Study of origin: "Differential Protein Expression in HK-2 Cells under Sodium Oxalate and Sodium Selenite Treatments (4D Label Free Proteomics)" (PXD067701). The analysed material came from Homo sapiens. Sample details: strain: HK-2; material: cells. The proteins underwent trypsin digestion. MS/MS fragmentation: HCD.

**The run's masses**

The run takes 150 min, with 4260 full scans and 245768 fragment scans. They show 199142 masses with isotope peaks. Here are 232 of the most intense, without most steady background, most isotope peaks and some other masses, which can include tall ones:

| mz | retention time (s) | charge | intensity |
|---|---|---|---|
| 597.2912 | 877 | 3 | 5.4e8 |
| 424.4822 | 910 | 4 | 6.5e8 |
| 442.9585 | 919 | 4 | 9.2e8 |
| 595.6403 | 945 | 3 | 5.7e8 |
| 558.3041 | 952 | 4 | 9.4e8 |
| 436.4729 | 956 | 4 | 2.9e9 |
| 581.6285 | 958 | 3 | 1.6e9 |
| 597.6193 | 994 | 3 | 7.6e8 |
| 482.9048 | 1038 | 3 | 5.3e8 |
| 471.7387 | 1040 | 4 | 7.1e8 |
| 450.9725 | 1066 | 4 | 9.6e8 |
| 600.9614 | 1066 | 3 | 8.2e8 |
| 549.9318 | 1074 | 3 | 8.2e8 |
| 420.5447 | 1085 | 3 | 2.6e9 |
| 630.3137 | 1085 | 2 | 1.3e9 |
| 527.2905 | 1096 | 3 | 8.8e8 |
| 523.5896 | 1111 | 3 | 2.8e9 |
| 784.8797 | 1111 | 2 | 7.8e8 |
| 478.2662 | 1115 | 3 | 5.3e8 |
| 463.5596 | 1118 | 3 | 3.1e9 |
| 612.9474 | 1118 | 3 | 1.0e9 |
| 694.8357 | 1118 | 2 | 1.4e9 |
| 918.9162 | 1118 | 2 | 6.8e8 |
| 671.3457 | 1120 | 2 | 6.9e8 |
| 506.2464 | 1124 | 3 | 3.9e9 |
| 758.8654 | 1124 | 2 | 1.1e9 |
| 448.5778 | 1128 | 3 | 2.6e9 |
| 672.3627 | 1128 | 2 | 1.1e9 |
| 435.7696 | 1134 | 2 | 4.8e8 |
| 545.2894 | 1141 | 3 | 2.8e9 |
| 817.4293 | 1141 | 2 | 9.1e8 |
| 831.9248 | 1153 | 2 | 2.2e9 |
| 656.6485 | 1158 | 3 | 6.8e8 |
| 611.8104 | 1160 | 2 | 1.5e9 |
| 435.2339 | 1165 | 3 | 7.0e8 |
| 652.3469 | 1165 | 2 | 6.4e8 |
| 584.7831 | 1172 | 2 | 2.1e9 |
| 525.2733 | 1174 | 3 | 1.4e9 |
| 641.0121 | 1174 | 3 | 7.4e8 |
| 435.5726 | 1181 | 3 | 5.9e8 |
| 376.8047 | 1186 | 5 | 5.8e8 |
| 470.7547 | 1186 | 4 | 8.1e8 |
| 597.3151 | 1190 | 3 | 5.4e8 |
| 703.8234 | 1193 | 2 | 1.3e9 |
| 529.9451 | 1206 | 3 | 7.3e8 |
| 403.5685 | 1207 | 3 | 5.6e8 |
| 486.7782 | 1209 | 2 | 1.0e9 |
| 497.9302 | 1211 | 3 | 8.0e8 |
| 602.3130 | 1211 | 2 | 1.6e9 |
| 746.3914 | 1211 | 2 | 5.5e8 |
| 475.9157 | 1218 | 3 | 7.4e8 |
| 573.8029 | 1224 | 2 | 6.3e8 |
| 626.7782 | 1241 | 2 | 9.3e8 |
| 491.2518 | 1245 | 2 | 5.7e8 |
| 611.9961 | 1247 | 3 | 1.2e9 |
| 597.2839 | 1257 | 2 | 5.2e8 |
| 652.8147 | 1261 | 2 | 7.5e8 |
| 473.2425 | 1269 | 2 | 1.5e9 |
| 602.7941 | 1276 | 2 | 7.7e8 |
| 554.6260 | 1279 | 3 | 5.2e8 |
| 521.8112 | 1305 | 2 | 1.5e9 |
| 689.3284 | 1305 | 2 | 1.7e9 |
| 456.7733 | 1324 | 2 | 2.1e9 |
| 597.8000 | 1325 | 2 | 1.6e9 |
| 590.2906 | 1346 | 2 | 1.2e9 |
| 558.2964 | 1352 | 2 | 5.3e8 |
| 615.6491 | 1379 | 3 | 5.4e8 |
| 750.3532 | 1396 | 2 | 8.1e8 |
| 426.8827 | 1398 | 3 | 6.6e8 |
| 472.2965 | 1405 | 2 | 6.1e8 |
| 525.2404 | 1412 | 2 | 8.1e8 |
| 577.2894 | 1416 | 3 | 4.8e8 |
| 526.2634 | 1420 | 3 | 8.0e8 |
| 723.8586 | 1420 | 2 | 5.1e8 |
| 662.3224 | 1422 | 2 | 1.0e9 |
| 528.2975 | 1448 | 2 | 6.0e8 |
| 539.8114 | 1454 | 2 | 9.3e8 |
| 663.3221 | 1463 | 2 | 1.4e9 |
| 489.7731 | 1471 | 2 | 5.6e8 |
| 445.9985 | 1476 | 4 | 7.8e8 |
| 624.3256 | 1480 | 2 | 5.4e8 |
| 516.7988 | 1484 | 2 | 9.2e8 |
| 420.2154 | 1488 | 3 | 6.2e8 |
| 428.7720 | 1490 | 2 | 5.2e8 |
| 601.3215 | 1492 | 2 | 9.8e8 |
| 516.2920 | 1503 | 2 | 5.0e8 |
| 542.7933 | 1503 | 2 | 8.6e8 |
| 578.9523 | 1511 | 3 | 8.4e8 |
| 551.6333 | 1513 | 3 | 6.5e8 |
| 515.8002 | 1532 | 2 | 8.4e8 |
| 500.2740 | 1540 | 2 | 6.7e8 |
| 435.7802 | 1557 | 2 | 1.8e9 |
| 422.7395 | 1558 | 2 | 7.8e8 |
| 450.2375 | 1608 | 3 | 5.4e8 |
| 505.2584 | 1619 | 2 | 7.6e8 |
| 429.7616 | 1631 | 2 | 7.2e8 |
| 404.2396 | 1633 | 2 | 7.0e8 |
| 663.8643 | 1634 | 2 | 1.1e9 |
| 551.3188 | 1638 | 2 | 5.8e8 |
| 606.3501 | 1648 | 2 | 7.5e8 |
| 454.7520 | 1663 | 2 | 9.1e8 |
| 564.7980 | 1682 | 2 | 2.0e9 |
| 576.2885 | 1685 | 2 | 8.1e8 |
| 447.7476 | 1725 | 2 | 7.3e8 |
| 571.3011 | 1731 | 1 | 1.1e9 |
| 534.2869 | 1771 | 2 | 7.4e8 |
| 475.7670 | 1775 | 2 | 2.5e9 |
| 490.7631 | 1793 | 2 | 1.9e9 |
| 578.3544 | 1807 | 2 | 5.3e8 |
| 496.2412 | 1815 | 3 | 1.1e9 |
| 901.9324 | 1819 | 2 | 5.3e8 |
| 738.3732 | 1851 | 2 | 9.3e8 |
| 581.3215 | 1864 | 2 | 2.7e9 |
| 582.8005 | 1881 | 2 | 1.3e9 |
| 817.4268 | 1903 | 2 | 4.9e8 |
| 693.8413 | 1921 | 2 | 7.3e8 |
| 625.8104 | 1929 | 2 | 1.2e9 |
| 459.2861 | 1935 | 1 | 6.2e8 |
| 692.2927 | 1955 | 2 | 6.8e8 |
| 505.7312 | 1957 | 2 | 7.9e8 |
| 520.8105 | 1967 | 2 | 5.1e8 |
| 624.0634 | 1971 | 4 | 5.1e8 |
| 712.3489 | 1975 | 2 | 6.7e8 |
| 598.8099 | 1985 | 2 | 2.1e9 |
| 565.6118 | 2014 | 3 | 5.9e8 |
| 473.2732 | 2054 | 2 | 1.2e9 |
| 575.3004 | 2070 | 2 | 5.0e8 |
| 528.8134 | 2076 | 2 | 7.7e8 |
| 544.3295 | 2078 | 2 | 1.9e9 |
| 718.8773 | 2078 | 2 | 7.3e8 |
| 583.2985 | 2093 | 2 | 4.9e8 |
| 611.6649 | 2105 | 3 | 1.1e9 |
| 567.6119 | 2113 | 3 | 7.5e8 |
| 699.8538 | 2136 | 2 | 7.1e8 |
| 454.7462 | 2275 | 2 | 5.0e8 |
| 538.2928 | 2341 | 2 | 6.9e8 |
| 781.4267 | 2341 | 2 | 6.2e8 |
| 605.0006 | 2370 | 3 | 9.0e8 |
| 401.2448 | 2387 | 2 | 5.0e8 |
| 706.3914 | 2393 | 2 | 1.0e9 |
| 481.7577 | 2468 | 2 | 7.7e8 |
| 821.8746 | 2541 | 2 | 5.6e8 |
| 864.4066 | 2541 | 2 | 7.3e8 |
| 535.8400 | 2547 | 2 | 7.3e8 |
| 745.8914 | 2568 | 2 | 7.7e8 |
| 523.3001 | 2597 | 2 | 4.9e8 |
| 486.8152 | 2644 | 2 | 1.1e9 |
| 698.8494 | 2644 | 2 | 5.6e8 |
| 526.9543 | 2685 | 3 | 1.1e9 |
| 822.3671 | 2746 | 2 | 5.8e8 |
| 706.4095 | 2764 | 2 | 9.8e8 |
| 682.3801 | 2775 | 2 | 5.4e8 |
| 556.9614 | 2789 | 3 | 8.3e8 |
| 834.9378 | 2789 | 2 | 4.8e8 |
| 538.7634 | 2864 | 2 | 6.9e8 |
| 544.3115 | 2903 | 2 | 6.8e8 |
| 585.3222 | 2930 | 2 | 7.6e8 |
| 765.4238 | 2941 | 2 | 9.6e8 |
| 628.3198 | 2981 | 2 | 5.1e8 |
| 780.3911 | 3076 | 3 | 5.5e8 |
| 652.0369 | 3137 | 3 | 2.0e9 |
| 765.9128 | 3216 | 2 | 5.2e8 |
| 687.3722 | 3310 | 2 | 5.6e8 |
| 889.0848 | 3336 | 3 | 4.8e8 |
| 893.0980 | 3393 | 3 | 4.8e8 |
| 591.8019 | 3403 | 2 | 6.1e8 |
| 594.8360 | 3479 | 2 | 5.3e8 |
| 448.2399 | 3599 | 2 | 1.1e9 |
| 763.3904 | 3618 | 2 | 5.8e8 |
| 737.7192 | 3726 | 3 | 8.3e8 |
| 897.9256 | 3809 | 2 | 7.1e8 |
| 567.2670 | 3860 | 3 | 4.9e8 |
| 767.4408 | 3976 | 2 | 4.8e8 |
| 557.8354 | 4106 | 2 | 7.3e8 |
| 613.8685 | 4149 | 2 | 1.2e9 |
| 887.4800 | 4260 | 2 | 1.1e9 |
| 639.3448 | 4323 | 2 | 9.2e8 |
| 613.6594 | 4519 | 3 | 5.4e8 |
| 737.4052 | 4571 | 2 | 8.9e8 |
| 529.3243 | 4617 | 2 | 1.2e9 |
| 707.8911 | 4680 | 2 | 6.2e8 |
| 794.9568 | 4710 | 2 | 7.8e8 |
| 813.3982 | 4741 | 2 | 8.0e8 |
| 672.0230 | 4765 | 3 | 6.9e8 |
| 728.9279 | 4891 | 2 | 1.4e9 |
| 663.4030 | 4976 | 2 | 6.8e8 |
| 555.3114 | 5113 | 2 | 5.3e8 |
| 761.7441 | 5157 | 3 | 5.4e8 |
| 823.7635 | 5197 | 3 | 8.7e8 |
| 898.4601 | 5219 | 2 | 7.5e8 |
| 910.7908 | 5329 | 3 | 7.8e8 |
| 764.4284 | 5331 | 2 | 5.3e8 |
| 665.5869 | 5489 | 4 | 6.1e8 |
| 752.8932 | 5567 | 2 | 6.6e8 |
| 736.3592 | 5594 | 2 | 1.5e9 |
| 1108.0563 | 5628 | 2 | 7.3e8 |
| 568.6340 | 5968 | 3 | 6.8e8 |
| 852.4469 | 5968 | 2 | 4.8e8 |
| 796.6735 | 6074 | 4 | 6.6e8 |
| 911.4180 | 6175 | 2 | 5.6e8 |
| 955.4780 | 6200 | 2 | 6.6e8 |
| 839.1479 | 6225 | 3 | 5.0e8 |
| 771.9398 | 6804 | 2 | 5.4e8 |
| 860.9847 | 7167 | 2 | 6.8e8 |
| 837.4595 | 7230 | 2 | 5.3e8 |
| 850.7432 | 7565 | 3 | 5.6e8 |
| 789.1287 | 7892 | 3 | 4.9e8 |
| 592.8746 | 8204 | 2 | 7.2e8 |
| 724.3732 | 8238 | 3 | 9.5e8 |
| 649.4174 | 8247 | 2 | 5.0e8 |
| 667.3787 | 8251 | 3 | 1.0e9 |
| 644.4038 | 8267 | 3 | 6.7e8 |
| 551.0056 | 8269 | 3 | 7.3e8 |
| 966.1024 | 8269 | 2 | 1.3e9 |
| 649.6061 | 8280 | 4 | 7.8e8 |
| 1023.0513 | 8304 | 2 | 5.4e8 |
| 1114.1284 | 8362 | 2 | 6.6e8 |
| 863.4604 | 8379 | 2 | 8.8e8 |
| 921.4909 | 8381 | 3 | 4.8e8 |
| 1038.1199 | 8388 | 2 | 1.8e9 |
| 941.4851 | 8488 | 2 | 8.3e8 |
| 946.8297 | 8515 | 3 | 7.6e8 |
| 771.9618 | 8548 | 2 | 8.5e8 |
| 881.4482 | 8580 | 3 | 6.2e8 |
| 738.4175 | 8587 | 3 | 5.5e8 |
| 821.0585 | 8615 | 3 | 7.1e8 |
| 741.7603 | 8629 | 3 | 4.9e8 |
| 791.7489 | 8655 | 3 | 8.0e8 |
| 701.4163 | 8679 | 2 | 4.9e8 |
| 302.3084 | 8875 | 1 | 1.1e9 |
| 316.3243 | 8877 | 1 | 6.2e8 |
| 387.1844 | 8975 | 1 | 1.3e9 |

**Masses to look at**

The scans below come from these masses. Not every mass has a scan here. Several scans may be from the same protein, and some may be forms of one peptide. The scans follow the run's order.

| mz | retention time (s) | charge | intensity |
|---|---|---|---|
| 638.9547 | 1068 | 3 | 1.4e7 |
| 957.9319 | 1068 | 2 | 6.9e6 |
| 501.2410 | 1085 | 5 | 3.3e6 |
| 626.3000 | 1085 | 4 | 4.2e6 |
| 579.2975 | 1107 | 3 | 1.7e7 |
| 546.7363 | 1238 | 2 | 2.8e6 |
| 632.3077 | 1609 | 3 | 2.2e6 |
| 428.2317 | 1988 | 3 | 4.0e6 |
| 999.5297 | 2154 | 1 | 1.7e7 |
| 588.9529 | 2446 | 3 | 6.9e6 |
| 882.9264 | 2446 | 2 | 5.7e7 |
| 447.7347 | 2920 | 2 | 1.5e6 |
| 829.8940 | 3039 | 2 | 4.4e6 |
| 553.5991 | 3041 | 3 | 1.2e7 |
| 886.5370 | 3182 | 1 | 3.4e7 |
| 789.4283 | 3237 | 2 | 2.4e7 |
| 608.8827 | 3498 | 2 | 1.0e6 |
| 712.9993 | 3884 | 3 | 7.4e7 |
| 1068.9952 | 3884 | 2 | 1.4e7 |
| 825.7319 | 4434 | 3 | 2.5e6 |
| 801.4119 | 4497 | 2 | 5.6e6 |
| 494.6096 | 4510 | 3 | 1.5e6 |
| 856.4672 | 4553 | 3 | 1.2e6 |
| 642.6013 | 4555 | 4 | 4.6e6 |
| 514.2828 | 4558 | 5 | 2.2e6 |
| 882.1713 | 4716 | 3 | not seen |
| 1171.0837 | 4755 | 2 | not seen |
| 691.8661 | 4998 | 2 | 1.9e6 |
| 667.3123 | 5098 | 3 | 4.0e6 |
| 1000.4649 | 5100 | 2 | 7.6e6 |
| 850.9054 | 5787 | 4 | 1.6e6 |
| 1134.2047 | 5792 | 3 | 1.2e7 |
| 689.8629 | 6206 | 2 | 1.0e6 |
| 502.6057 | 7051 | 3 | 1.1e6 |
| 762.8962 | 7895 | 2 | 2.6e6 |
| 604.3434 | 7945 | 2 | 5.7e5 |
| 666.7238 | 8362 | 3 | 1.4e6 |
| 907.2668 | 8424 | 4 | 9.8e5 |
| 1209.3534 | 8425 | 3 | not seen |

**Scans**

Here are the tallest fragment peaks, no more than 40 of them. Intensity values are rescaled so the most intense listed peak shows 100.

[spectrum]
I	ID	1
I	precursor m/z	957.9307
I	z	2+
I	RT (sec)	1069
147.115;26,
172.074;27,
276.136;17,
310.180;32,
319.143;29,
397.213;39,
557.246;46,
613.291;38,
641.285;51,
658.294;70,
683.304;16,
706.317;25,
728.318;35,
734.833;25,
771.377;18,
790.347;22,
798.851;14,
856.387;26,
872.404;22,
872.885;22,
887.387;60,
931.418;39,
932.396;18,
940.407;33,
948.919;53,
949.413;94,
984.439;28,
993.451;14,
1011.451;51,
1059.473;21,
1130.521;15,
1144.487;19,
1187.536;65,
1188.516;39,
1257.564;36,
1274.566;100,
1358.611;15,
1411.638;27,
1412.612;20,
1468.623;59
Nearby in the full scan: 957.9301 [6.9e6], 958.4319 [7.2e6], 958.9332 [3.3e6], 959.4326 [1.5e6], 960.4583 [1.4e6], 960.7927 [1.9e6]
Fragment assignments:
147.115  y1 +K
310.180  y2 +Y
397.213  y3 +S
557.246  y4 +C(cam)
658.294  y5 +T
771.377  y6 +I
931.418  y7 +C(cam)
1059.473  y8 +Q
1130.521  y9 +A
1187.536  y10 +G
1274.566  y11 +S
1411.638  y12 +H
706.317  y12²⁺
1468.623  y13 +G
734.833  y13²⁺
798.851  y14²⁺ +Q
872.404  y15²⁺ +F
172.074  b2 +GN
319.143  b3 +F
641.285  b6 +QGH
728.318  b7 +S
856.387  b9 +GA
984.439  b10 +Q
1144.487  b11 +C(cam)
1257.564  b12 +I
1358.611  b13 +T
790.347  y14-NH3²⁺
613.291  a6
948.919  parent-H2O²⁺
949.413  parent-NH3²⁺
276.136  FQ internal
Hits:
* GNFQGHSGAQC(cam)ITC(cam)SYK | very high

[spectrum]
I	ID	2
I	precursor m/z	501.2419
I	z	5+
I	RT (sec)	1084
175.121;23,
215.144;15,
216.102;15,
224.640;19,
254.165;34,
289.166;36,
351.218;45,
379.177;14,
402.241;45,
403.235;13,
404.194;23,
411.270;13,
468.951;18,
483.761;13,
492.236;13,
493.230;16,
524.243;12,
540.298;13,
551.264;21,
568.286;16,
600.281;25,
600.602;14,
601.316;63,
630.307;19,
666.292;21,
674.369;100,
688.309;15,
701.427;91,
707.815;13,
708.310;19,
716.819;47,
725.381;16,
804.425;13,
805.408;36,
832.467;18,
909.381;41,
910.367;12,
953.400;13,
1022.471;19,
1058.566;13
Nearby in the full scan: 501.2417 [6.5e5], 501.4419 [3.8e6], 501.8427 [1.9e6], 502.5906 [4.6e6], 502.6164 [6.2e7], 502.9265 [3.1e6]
Fragment assignments:
403.235  y3 +QQK
540.298  y4 +H
725.381  y6 +NA
483.761  y8²⁺ +LQ
216.102  b2 +SQ
953.400  b8
568.286  y10-NH3²⁺
Hits:
* SQEIDDHQHEMSVLQNAHQQK | high

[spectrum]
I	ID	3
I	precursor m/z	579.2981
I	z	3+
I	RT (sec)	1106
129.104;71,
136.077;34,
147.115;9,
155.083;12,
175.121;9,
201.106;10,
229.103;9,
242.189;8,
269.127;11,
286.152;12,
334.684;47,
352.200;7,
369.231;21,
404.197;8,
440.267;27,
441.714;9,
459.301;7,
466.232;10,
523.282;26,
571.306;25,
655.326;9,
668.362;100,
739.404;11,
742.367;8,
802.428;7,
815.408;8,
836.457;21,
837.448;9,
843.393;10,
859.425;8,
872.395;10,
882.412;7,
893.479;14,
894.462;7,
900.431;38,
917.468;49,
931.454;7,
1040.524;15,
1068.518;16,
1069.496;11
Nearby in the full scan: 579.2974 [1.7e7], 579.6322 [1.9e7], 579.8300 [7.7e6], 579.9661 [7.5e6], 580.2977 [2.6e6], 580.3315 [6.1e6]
Fragment assignments:
175.121  y1 +R
369.231  y3 +PP
440.267  y4 +A
571.306  y5 +M
668.362  y6 +P
334.684  y6²⁺
739.404  y7 +A
836.457  y8 +P
893.479  y9 +G
286.152  b2 +ER
655.326  b6
742.367  b7 +S
843.393  b8 +T
900.431  b9 +G
1068.518  b11 +PA
352.200  y3-NH3
269.127  b2-NH3
882.412  b9-H2O
441.714  b9-H2O²⁺
815.408  a8
1040.524  a11
155.083  PG internal
201.106  PM-CO internal
229.103  PM internal
Hits:
* ERPGTNSTGPAPMAPPR | very high

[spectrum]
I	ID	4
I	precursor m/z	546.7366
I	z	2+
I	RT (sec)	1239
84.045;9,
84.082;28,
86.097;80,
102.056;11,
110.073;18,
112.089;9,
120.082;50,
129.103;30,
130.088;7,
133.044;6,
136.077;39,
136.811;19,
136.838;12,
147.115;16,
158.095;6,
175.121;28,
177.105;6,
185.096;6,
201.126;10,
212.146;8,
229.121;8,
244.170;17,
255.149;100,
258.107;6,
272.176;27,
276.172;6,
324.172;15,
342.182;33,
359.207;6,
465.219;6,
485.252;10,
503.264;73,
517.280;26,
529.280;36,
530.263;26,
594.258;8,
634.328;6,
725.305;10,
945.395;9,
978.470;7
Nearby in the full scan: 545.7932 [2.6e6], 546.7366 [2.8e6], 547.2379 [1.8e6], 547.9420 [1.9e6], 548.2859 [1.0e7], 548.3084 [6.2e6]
Fragment assignments:
147.115  y1 +K
465.219  y4 +C(cam)SA
594.258  y5 +E
725.305  y6 +M
945.395  y8 +GY
129.103  y1-H2O
130.088  y1-NH3
201.126  y2-NH3
177.105  a2
84.045  imm E-H2O
84.082  imm K-NH3
102.056  imm E
120.082  imm F
133.044  imm C(cam)
136.077  imm Y
Hits:
* FGYMEC(cam)SAK | high

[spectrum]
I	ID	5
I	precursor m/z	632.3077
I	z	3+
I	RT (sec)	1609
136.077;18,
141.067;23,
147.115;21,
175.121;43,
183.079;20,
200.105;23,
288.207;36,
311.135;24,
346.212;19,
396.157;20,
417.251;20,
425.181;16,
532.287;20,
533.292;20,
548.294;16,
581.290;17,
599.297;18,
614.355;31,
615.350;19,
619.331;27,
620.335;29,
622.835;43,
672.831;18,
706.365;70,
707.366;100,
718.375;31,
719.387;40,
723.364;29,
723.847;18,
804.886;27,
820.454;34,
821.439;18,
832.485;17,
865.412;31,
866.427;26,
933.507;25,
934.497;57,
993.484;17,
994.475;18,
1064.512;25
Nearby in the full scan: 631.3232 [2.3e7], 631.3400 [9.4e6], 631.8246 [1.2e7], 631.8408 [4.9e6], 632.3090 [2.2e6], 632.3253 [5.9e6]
Fragment assignments:
147.115  y1 +K
599.297  y10²⁺
672.831  y11²⁺ +F
804.886  y13²⁺ +YT
141.067  b2-H2O
136.077  imm Y
Hits:
* GTQYTFSSIEREEYGK | low

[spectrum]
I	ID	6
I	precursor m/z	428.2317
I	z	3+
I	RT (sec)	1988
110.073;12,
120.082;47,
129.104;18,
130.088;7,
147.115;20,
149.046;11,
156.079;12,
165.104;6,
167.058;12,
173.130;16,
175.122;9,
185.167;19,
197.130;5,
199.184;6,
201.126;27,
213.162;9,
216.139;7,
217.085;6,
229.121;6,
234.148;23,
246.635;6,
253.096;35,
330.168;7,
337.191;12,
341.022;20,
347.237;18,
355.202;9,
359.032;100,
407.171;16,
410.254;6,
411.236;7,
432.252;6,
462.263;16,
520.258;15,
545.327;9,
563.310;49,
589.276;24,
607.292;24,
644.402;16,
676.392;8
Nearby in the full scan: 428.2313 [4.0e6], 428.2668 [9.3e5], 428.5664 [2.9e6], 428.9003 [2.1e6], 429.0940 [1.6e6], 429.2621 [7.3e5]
Fragment assignments:
147.115  y1 +K
234.148  y2 +S
347.237  y3 +L
462.263  y4 +D
563.310  y5 +T
676.392  y6 +I
253.096  b2 +DH
407.171  b4 +PG
520.258  b5 +I
607.292  b6 +S
129.104  y1-H2O
130.088  y1-NH3
216.139  y2-H2O
589.276  b6-H2O
330.168  ITD internal
355.202  PGIS internal
110.073  imm H
Hits:
* DHPGISITDLSK | very high

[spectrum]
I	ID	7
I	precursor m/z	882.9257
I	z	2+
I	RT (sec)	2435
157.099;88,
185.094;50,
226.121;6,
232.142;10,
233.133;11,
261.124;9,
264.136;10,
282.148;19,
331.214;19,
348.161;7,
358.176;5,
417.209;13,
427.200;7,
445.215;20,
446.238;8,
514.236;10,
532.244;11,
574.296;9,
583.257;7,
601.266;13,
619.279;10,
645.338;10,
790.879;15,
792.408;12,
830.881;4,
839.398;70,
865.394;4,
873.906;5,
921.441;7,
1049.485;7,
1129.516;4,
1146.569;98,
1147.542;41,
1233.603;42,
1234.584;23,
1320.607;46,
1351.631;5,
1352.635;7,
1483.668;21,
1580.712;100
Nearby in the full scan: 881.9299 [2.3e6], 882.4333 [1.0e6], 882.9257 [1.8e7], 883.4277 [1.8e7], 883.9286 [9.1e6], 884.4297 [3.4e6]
Fragment assignments:
232.142  y2 +GR
331.214  y3 +V
446.238  y4 +D
574.296  y5 +Q
645.338  y6 +A
792.408  y7 +F
921.441  y8 +E
1049.485  y9 +Q
1146.569  y10 +P
1233.603  y11 +S
1320.607  y12 +S
1483.668  y13 +Y
1580.712  y14 +P
790.879  y14²⁺
839.398  y15²⁺ +P
185.094  b2 +SP
282.148  b3 +P
445.215  b4 +Y
532.244  b5 +S
619.279  b6 +S
1129.516  y10-NH3
830.881  y15-NH3²⁺
264.136  b3-H2O
427.200  b4-H2O
514.236  b5-H2O
601.266  b6-H2O
157.099  a2
873.906  parent-H2O²⁺
226.121  PQ internal
261.124  PY internal
348.161  PYS internal
Hits:
* SPPYSSPQEFAQDVGR | very high

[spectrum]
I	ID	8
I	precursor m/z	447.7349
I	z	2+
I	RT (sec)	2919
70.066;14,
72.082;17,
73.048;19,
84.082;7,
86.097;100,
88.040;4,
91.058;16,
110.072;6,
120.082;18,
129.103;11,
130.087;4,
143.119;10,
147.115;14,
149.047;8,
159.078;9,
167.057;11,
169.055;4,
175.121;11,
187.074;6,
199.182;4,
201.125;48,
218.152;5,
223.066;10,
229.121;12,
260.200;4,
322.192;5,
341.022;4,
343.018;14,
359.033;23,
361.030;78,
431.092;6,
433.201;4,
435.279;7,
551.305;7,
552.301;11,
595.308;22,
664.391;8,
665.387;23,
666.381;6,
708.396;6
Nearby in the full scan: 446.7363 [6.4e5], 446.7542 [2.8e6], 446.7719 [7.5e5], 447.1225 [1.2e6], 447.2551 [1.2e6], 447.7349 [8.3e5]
Fragment assignments:
175.121  y1 +R
322.192  y2 +F
435.279  y3 +I
595.308  y4 +C(cam)
708.396  y5 +I
187.074  b2 +DA
88.040  a1
159.078  a2
86.097  imm L/I
120.082  imm F
Hits:
* DAIC(cam)IFR | moderate

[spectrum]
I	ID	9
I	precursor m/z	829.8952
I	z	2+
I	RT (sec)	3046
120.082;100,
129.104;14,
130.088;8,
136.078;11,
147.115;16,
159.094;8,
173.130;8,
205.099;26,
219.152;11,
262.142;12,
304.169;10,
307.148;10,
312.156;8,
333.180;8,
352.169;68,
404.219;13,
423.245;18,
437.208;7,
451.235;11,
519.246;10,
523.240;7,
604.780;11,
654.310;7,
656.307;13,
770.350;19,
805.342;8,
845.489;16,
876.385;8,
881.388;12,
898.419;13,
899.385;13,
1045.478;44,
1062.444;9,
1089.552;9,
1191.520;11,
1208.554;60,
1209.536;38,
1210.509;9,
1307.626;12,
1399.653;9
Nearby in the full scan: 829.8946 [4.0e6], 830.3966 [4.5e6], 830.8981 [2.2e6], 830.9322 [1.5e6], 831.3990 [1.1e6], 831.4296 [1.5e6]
Fragment assignments:
147.115  y1 +K
262.142  y2 +D
333.180  y3 +A
404.219  y4 +A
519.246  y5 +D
656.307  y6 +H
770.350  y7 +N
898.419  y8 +Q
1045.478  y9 +F
523.240  y9²⁺
1208.554  y10 +Y
604.780  y10²⁺
1307.626  y11 +V
654.310  y11²⁺
205.099  b2 +FG
352.169  b3 +F
451.235  b4 +V
129.104  y1-H2O
130.088  y1-NH3
881.388  y8-NH3
1191.520  y10-NH3
423.245  a4
304.169  GFV internal
120.082  imm F
136.078  imm Y
Hits:
* FGFVYFQNHDAADK | very high

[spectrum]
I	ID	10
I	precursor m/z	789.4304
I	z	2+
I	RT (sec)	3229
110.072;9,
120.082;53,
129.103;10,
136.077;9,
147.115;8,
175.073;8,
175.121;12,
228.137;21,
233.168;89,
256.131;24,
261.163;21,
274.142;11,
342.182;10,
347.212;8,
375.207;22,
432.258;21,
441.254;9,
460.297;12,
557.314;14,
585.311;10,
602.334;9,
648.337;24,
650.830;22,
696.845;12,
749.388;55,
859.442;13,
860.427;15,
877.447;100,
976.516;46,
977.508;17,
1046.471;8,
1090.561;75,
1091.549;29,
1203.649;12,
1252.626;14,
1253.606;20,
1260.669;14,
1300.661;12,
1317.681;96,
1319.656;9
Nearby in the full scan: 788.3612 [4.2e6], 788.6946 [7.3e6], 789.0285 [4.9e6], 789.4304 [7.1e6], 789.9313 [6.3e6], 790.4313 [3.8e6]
Fragment assignments:
175.121  y1 +R
432.258  y4 +SGL
648.337  y6 +SE
749.388  y7 +T
877.447  y8 +Q
976.516  y9 +V
1090.561  y10 +N
1203.649  y11 +L
1260.669  y12 +G
1317.681  y13 +G
261.163  b2 +FI
375.207  b4 +GG
602.334  b6 +LN
859.442  y8-H2O
860.427  y8-NH3
1300.661  y13-NH3
650.830  y13-NH3²⁺
585.311  b6-NH3
233.168  a2
347.212  a4
228.137  LN internal
342.182  NVQ internal
120.082  imm F
Hits:
* FIGGLNVQTSESGLR | very high

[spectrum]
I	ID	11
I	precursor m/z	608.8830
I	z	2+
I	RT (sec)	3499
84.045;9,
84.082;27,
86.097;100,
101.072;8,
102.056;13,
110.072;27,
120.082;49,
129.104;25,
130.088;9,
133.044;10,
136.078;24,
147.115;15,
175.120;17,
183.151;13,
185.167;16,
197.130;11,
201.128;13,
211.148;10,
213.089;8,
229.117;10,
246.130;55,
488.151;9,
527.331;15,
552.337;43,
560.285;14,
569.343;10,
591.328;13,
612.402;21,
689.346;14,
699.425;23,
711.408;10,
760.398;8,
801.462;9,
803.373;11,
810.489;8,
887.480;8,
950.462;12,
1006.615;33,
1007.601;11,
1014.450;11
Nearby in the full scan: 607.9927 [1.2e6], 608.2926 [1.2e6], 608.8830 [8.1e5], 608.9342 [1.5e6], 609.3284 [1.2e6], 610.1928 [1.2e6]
Fragment assignments:
175.120  y1 +R
569.343  y5
711.408  y7 +AA
810.489  y8 +V
1006.615  y10 +PV
552.337  y11²⁺ +P
211.148  b2 +IP
183.151  a2
86.097  imm L/I
Hits:
* IPPVVAAPPSLR | very high

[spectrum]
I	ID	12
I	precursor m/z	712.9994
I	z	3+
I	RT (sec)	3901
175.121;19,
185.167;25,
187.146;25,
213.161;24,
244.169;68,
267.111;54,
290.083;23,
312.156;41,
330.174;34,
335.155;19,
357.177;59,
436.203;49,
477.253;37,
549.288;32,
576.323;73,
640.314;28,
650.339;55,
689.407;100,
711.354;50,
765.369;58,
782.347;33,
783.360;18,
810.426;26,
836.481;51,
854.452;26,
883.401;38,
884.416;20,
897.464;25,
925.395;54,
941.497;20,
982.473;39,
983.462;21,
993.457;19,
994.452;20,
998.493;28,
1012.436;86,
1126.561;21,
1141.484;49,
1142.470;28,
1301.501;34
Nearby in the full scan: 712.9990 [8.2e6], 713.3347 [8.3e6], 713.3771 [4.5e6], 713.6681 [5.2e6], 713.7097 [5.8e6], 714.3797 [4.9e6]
Fragment assignments:
175.121  y1 +R
335.155  y2 +C(cam)
436.203  y3 +T
549.288  y4 +L
650.339  y5 +T
765.369  y6 +D
925.395  y7 +C(cam)
1012.436  y8 +S
1141.484  y9 +E
1301.501  y10 +C(cam)
267.111  b2 +HE
477.253  b4 +PL
576.323  b5 +V
689.407  b6 +L
836.481  b7 +F
185.167  LV-CO internal
213.161  LV internal
290.083  C(cam)E internal
330.174  DTL internal
Hits:
* HEPLVLFC(cam)ESC(cam)DTLTC(cam)R | very high

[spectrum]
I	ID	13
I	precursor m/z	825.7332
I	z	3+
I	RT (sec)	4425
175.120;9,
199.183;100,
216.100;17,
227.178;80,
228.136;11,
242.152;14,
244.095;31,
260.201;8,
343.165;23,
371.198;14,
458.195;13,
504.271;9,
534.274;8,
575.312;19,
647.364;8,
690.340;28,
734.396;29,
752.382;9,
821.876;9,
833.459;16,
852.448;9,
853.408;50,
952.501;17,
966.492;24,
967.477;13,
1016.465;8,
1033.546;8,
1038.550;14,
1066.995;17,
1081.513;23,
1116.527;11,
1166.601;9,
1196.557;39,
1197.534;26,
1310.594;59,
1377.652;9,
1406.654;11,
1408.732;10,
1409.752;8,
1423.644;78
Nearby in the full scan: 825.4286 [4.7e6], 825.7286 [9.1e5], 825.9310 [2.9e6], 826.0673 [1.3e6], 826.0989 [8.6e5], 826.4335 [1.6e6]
Fragment assignments:
175.120  y1 +R
534.274  y4 +MEV
647.364  y5 +L
734.396  y6 +S
833.459  y7 +V
1033.546  y9 +AE
1377.652  y12 +NDD
821.876  y14²⁺ +HQ
1016.465  y17²⁺ +LEF
1066.995  y18²⁺ +T
1116.527  y19²⁺ +V
244.095  b2 +NE
343.165  b3 +V
1081.513  b9-NH3
1310.594  b11-NH3
216.100  a2
Hits:
* NEVTLEFHQNDDAEVSLMEVR | very high

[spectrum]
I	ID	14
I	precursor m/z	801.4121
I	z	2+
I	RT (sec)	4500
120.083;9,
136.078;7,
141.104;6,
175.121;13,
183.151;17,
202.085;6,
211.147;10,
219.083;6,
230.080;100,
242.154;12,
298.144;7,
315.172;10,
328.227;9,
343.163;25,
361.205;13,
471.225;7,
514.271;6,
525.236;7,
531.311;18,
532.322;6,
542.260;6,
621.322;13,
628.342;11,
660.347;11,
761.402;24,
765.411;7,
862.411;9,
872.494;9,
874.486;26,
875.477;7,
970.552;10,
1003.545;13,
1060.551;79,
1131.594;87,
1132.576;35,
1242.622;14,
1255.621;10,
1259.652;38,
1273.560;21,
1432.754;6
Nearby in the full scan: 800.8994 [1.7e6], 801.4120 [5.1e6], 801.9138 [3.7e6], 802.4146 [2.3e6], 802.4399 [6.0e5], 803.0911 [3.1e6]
Fragment assignments:
175.121  y1 +R
361.205  y2 +W
531.311  y4 +GI
660.347  y5 +E
761.402  y6 +T
874.486  y7 +L
1003.545  y8 +E
1060.551  y9 +G
1131.594  y10 +A
1259.652  y11 +Q
230.080  b2 +DN
343.163  b3 +I
471.225  b4 +Q
542.260  b5 +A
1242.622  y11-NH3
621.322  y11-H2O²⁺
525.236  b5-NH3
202.085  a2
315.172  a3
514.271  a5
242.154  IQ internal
Hits:
* DNIQAGELTEGIWR | very high

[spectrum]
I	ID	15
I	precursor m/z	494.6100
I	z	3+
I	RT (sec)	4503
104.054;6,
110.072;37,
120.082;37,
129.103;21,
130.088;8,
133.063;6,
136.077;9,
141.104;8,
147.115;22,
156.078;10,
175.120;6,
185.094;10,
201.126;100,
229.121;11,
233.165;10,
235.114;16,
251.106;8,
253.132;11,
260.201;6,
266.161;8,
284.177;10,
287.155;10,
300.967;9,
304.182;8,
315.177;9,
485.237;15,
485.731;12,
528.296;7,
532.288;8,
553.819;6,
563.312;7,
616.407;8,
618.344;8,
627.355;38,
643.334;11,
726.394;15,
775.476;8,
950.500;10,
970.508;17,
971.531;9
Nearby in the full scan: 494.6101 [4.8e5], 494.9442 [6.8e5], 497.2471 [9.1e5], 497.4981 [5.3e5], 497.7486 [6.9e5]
Fragment assignments:
147.115  y1 +K
284.177  y2 +H
528.296  y4 +LM
643.334  y5 +D
950.500  y8 +PPI
553.819  y9²⁺ +R
627.355  y10²⁺ +F
229.121  b2 +DL
532.288  b4 +FR
315.177  b5²⁺ +P
726.394  b6 +P
129.103  y1-H2O
130.088  y1-NH3
266.161  y2-H2O
618.344  y10-H2O²⁺
201.126  a2
304.182  FR internal
104.054  imm M
110.072  imm H
120.082  imm F
Hits:
* DLFRPPIDLMHK | very high

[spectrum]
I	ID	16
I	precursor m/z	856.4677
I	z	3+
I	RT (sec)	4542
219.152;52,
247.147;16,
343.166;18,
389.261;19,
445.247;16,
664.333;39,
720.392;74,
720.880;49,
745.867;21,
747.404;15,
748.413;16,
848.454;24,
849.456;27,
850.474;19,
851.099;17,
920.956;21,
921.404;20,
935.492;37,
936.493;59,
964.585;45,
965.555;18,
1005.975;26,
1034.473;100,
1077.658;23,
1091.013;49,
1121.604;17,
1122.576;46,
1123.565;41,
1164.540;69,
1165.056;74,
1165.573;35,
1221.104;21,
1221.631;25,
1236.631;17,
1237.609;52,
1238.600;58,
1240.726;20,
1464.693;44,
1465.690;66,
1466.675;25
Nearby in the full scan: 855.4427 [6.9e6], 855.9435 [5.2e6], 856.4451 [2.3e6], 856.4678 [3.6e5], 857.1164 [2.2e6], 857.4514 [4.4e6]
Fragment assignments:
964.585  y8
1240.726  y10 +YL
664.333  b12²⁺
745.867  b13²⁺ +Y
Hits:
* DAEPRPPHGELQYLGQIQHILR | low

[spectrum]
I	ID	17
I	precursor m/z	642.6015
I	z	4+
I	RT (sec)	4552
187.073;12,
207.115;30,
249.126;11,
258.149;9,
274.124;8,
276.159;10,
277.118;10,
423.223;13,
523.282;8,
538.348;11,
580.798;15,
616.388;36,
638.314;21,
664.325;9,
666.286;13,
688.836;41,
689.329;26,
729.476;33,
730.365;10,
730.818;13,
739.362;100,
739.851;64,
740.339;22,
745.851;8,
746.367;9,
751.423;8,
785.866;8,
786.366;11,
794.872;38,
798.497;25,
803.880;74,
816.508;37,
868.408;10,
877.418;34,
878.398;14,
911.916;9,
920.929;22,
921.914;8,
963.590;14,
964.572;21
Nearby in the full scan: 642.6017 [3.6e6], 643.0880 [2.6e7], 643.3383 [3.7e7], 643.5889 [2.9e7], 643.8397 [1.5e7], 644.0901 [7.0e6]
Fragment assignments:
538.348  y4
964.572  y8
751.423  y19³⁺
187.073  b2 +DA
664.325  b12²⁺
745.851  b13²⁺ +Y
Hits:
* DAEPRPPHGELQYLGQIQHILR | high

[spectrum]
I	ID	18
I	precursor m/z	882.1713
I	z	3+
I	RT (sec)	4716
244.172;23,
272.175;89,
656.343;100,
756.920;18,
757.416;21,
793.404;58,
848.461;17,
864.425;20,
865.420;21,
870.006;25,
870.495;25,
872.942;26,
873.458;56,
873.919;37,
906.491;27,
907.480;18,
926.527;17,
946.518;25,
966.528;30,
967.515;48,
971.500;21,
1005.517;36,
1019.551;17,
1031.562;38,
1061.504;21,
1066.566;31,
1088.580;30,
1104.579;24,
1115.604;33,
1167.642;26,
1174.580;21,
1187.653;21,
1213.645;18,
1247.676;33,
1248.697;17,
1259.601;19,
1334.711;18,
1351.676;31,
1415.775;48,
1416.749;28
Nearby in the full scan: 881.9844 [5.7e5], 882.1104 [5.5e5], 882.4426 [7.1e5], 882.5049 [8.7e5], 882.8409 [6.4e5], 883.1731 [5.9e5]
Fragment assignments:
272.175  y2 +PR
656.343  y6
793.404  y7 +H
906.491  y8 +L
1019.551  y9 +L
1247.676  y11 +DI
1415.775  y13 +PA
946.518  y17²⁺
1031.562  y19²⁺ +GL
756.920  b15²⁺
870.006  b17²⁺ +IL
926.527  b18²⁺ +L
873.458  y16-H2O²⁺
757.416  b15²⁺ iso1
Hits:
* TPLSALGLKPHNPADILLHPTGEPR | high

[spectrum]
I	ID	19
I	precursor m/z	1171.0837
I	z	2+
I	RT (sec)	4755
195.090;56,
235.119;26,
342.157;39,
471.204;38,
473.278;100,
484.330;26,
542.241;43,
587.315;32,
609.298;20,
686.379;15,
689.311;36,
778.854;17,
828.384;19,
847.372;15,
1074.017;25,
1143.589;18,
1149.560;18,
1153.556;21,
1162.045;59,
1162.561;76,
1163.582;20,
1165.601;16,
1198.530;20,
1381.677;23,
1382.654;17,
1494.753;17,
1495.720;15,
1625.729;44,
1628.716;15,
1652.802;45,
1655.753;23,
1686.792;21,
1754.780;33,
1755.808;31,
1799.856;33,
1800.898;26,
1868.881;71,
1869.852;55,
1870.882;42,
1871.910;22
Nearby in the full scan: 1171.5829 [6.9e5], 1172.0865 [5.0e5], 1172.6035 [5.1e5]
Fragment assignments:
473.278  y4
587.315  y5 +N
686.379  y6 +V
1381.677  y12
1494.753  y13 +L
1652.802  y15 +GT
1074.017  y19²⁺
195.090  b2 +GH
342.157  b3 +F
471.204  b4 +E
542.241  b5 +A
689.311  b6 +F
847.372  b8 +GT
1198.530  b11 +LTD(na)
778.854  b14²⁺ +C(cam)VV
1655.753  b15 +V
828.384  b15²⁺
1868.881  b17 +VN
1162.045  parent-H2O²⁺
1162.561  parent-NH3²⁺
Hits:
* GHFEAFGTLTDC(cam)VVVVNPQTK with a sodium ion in place of a proton (+21.982 Da) (unlocalised) | high

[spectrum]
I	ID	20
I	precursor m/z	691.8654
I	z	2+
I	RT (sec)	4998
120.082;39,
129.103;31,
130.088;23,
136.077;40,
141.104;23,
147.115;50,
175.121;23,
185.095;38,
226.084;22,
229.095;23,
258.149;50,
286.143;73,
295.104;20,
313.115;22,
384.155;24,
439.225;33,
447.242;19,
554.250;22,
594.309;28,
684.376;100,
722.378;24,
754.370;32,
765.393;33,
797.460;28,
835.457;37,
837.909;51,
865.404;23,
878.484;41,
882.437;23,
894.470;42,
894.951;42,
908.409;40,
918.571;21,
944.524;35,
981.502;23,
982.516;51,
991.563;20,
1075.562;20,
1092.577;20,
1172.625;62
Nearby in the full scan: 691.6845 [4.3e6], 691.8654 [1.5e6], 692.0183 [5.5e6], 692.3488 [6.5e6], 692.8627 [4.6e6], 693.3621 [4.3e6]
Fragment assignments:
175.121  y1 +R
878.484  y7
991.563  y8 +L
229.095  b3 +GGN
765.393  b7
120.082  imm F
136.077  imm Y
Hits:
* GGNYLLFNLSER | high

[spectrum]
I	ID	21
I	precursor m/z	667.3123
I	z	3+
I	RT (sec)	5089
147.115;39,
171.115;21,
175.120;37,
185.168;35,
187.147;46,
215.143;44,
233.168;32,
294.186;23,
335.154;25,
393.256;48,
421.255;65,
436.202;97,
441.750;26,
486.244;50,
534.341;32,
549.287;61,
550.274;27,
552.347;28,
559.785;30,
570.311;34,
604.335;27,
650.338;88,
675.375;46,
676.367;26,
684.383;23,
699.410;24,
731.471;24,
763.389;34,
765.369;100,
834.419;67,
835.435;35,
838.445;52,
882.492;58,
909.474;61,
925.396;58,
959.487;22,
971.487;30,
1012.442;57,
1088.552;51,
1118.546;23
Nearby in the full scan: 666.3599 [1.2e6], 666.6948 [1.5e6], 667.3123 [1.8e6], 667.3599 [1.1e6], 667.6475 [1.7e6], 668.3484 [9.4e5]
Against scan 12, the neutral mass is about 137.06 Da lighter. The peaks in common include scan 12's y1, y2, y3, y4, y5, y6, y7 and y8. Shifted by that mass: scan 12's b6 to 552.347 (b5 here), b7 to 699.410 (b6 here).
Fragment assignments:
175.120  y1 +R
335.154  y2 +C(cam)
436.202  y3 +T
549.287  y4 +L
650.338  y5 +T
765.369  y6 +D
925.396  y7 +C(cam)
1012.442  y8 +S
552.347  b5
699.410  b6 +F
421.255  b4-H2O
534.341  b5-H2O
Hits:
* EPLVLFC(cam)ESC(cam)DTLTC(cam)R | very high

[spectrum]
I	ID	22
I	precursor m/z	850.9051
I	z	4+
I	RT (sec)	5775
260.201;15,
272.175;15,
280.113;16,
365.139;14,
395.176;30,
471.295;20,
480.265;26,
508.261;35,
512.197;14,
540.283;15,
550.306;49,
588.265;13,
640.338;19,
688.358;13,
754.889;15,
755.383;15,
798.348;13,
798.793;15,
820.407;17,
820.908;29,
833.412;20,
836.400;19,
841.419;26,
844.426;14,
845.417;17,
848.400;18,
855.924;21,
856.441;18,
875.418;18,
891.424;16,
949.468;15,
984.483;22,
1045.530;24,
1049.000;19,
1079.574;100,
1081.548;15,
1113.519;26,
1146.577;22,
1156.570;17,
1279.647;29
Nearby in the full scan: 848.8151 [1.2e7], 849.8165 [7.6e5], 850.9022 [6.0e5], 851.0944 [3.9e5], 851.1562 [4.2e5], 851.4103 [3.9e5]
Fragment assignments:
260.201  y2 +LK
1279.647  y12
640.338  y12²⁺
754.889  y15²⁺ +AAS
820.407  y16²⁺ +M
855.924  y17²⁺ +A
984.483  y20²⁺ +ADA
1049.000  y21²⁺ +E
1113.519  y22²⁺ +E
512.197  b4
280.113  a2
820.908  y16²⁺ iso1
Hits:
* C(cam)FGFVTYSNVEEADAAMAASPHAVDGNTVELK | high

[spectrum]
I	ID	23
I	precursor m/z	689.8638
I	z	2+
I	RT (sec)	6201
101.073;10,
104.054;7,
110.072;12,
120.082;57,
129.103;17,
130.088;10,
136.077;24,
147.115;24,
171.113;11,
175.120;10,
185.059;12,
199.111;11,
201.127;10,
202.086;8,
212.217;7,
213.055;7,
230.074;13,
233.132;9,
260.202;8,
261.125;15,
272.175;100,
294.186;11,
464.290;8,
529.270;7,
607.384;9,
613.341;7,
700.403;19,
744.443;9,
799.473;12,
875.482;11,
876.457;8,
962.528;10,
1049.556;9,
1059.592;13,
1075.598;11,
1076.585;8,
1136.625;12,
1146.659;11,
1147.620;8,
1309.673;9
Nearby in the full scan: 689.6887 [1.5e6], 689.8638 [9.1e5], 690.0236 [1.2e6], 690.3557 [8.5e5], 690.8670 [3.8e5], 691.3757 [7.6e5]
Fragment assignments:
175.120  y1 +R
272.175  y2 +P
700.403  y6
799.473  y7 +V
962.528  y8 +Y
1059.592  y9 +P
233.132  PY-CO internal
261.125  PY internal
120.082  imm F
136.077  imm Y
Hits:
* GDFPYVSILDPR | very high

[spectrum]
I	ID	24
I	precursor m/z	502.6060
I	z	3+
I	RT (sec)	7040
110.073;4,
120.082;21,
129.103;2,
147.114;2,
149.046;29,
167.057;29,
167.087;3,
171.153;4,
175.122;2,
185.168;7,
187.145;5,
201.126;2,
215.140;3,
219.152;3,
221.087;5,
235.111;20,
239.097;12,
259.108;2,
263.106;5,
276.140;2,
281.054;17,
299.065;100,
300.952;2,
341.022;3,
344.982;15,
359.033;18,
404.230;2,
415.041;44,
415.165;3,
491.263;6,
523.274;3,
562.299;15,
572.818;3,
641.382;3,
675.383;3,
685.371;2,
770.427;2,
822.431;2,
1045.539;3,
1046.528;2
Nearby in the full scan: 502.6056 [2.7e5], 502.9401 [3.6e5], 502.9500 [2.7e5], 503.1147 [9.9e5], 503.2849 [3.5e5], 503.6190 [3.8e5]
Fragment assignments:
147.114  y1 +K
641.382  y5
770.427  y6 +E
1045.539  y8 +FQ
523.274  y8²⁺
572.818  y9²⁺ +V
263.106  b2 +DF
129.103  y1-H2O
235.111  a2
110.073  imm H
120.082  imm F
Hits:
* DFVVFQEMLLHK | moderate

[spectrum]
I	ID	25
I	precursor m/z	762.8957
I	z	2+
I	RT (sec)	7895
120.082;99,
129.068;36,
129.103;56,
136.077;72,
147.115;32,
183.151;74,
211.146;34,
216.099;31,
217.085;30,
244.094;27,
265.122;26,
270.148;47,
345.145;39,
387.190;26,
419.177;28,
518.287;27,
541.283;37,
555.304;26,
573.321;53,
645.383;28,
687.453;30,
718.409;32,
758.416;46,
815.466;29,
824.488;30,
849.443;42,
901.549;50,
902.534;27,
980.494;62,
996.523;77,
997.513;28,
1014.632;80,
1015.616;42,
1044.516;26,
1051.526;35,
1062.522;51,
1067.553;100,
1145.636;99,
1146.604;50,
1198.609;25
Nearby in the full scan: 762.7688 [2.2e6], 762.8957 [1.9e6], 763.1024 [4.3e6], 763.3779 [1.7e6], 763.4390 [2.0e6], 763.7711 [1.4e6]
Fragment assignments:
147.115  y1 +K
518.287  y4 +LEE
718.409  y6 +SL
849.443  y7 +M
996.523  y8 +F
1067.553  y9 +A
129.068  b2 +GA
244.094  b3 +D
345.145  b4 +T
129.103  y1-H2O
387.190  y3-H2O
216.099  a3
120.082  imm F
Hits:
* GADTLAFMSLLEEK | very high

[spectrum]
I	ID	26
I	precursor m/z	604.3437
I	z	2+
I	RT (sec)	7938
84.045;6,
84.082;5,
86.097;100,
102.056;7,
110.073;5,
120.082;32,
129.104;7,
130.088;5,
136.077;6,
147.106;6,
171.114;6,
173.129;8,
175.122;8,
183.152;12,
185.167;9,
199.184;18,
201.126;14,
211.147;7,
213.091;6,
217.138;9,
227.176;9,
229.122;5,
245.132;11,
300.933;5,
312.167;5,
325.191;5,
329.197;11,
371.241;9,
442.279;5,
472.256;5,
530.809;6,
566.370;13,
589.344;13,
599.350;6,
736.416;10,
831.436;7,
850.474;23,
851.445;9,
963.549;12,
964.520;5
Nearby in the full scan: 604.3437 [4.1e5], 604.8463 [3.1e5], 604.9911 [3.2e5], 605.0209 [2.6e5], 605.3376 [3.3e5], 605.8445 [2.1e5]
Fragment assignments:
175.122  y1 +R
329.197  y3 +PG
442.279  y4 +L
589.344  y5 +F
736.416  y6 +F
850.474  y7 +N
963.549  y8 +L
530.809  y9²⁺ +P
245.132  b2 +FP
472.256  b4 +LN
312.167  y3-NH3
217.138  a2
183.152  PL-CO internal
211.147  PL internal
325.191  PLN internal
86.097  imm L/I
120.082  imm F
Hits:
* FPLNFFLPGR | very high

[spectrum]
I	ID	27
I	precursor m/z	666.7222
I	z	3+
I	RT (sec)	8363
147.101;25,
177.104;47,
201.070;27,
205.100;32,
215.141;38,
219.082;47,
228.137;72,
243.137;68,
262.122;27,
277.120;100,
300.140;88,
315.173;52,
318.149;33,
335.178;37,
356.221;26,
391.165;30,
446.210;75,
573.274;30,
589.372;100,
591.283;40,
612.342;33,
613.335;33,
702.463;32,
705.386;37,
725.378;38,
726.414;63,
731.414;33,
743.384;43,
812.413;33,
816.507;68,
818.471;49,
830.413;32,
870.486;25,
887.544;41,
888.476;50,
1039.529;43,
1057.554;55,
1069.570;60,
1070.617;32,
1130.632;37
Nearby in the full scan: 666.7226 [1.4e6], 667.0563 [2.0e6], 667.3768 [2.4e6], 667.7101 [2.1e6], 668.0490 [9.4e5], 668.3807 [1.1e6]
Fragment assignments:
589.372  y5
702.463  y6 +I
816.507  y7 +N
887.544  y8 +A
1130.632  y10 +NE
243.137  b2 +LE
356.221  b3 +I
215.141  a2
315.173  NIS internal
Hits:
* LEILTNLANEANISTLLR | high

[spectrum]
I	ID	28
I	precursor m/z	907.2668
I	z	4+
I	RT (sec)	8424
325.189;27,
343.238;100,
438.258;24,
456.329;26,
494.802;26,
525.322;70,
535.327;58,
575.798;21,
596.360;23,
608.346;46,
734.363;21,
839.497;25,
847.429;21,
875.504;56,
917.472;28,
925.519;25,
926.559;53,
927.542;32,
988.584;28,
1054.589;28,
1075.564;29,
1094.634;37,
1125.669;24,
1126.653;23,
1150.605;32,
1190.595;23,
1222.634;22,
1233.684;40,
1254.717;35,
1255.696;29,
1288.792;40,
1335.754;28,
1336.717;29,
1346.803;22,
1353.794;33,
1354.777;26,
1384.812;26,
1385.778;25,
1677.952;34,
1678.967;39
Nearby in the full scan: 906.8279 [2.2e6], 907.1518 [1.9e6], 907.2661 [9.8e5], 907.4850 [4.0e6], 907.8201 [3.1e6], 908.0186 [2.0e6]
Fragment assignments:
343.238  y3 +PVK
456.329  y4 +I
926.559  y8
1125.669  y10 +AQ
1254.717  y11 +E
1353.794  y12 +V
1677.952  y15 +PQV
839.497  y15²⁺
535.327  b6
875.504  b10
988.584  b11 +L
1233.684  b14 +SSA
1346.803  b15 +L
1335.754  y12-H2O
325.189  PQV internal
1678.967  y15 iso1
Hits:
* LPPAGVPTAALSSALQFAQQPQVVEAQTQLQIPVK | high

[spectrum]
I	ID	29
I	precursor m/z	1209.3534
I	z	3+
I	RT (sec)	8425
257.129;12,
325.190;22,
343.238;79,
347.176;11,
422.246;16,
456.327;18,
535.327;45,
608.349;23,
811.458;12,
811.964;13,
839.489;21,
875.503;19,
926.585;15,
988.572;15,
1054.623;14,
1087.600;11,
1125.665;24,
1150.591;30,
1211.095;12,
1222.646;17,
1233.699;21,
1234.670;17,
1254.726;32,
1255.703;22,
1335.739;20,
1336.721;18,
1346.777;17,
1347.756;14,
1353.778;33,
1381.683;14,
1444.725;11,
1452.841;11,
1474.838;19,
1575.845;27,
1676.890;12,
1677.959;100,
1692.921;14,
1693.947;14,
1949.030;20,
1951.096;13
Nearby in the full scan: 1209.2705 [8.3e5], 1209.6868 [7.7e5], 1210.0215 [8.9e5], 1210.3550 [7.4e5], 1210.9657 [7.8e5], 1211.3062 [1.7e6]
Same neutral mass as scan 28, at another charge and at about the same time. The peaks in common include scan 28's b15, y3, y4, y10, y11, y12, y15 and y15²⁺.
Fragment assignments:
343.238  y3 +PVK
456.327  y4 +I
926.585  y8
1054.623  y9 +Q
1125.665  y10 +A
1254.726  y11 +E
1353.778  y12 +V
1452.841  y13 +V
1677.959  y15 +PQ
839.489  y15²⁺
535.327  b6
875.503  b10
988.572  b11 +L
1233.699  b14 +SSA
1346.777  b15 +L
1474.838  b16 +Q
1692.921  b18 +FA
1949.030  b20 +QQ
1335.739  y12-H2O
1336.721  y12-NH3
325.190  PQV internal
347.176  QFA internal
Hits:
* LPPAGVPTAALSSALQFAQQPQVVEAQTQLQIPVK | high

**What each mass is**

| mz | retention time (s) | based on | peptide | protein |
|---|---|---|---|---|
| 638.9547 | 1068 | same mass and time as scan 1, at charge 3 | GNFQGHSGAQC(cam)ITC(cam)SYK | SSRP1 |
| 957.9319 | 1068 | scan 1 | GNFQGHSGAQC(cam)ITC(cam)SYK | SSRP1 |
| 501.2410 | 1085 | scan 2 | SQEIDDHQHEMSVLQNAHQQK | TRIP11 |
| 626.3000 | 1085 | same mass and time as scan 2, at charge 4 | SQEIDDHQHEMSVLQNAHQQK | TRIP11 |
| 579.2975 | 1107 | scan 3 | ERPGTNSTGPAPMAPPR | TRIM28 |
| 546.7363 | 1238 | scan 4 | FGYMEC(cam)SAK | RHOA |
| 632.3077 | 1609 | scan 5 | GTQYTFSSIEREEYGK (uncertain) | SSRP1, if the peptide is right |
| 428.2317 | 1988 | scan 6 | DHPGISITDLSK | SSRP1 |
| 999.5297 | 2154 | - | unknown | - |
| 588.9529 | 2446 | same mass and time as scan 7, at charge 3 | SPPYSSPQEFAQDVGR | TRIM28 |
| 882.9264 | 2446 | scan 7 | SPPYSSPQEFAQDVGR | TRIM28 |
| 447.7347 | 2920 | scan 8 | DAIC(cam)IFR (uncertain) | SSRP1, if the peptide is right |
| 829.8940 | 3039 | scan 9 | FGFVYFQNHDAADK | HNRNPA0 |
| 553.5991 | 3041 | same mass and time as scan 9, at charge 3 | FGFVYFQNHDAADK | HNRNPA0 |
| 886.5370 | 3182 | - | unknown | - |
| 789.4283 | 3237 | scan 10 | FIGGLNVQTSESGLR | HNRNPA0 |
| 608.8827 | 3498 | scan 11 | IPPVVAAPPSLR | EP400 |
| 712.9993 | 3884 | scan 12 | HEPLVLFC(cam)ESC(cam)DTLTC(cam)R | TRIM28 |
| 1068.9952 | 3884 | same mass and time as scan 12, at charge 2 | HEPLVLFC(cam)ESC(cam)DTLTC(cam)R | TRIM28 |
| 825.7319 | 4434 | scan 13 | NEVTLEFHQNDDAEVSLMEVR | SSRP1 |
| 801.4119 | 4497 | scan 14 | DNIQAGELTEGIWR | SSRP1 |
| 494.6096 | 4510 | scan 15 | DLFRPPIDLMHK | UBXN7 |
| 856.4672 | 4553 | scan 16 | DAEPRPPHGELQYLGQIQHILR (uncertain) | TYMS, if the peptide is right |
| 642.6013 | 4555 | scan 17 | DAEPRPPHGELQYLGQIQHILR | TYMS |
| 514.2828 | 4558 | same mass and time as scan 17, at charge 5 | DAEPRPPHGELQYLGQIQHILR | TYMS |
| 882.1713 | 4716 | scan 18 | TPLSALGLKPHNPADILLHPTGEPR | TNS1 |
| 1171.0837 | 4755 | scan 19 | GHFEAFGTLTDC(cam)VVVVNPQTK plus a sodium ion in place of a proton (+21.982 Da), site not determined | HNRNPA0 |
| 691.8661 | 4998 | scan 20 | GGNYLLFNLSER | TNS1 |
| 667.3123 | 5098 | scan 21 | EPLVLFC(cam)ESC(cam)DTLTC(cam)R | TRIM28 |
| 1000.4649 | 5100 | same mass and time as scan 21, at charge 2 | EPLVLFC(cam)ESC(cam)DTLTC(cam)R | TRIM28 |
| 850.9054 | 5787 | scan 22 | C(cam)FGFVTYSNVEEADAAMAASPHAVDGNTVELK | HNRNPA0 |
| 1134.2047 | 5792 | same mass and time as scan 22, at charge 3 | C(cam)FGFVTYSNVEEADAAMAASPHAVDGNTVELK | HNRNPA0 |
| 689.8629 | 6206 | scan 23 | GDFPYVSILDPR | UBXN7 |
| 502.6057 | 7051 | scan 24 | DFVVFQEMLLHK (uncertain) | SNX8, if the peptide is right |
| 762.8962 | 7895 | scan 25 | GADTLAFMSLLEEK | MTX1 |
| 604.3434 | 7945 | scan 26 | FPLNFFLPGR | MTX1 |
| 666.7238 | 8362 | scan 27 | LEILTNLANEANISTLLR | AP3B1 |
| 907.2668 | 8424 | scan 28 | LPPAGVPTAALSSALQFAQQPQVVEAQTQLQIPVK | EP400 |
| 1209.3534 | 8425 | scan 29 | LPPAGVPTAALSSALQFAQQPQVVEAQTQLQIPVK | EP400 |

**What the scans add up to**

- Scans 1, 6, 13 and 14: 4 peptides of FACT complex subunit SSRP1 (SSRP1, Q08945). These scans cover residues 41-54, 144-164, 330-346 and 568-579 of its 709 residues. Scans 5 and 8 may belong here too.
- Scans 3, 7, 12 and 21: 4 peptides of Transcription intermediary factor 1-beta (TRIM28, Q13263). These scans cover residues 214-230, 411-427 and 752-767 of its 835 residues.
- Scans 9, 10, 19 and 22: 4 peptides of Heterogeneous nuclear ribonucleoprotein A0 (HNRNPA0, Q13151). These scans cover residues 10-45, 49-80 and 141-154 of its 305 residues.
- Scans 11, 28 and 29: 2 peptides of E1A-binding protein p400 (EP400, Q96L91). These scans cover residues 597-631 and 1835-1846 of its 3159 residues.
- Scans 15 and 23: 2 peptides of UBX domain-containing protein 7 (UBXN7, O94888). These scans cover residues 140-151 and 223-234 of its 489 residues.
- Scans 18 and 20: 2 peptides of Tensin-1 (TNS1, Q9HBL0). These scans cover residues 177-188 and 1103-1127 of its 1839 residues.
- Scans 25 and 26: 2 peptides of Metaxin-1 (MTX1, Q13505). These scans cover residues 239-252 and 282-291 of its 466 residues.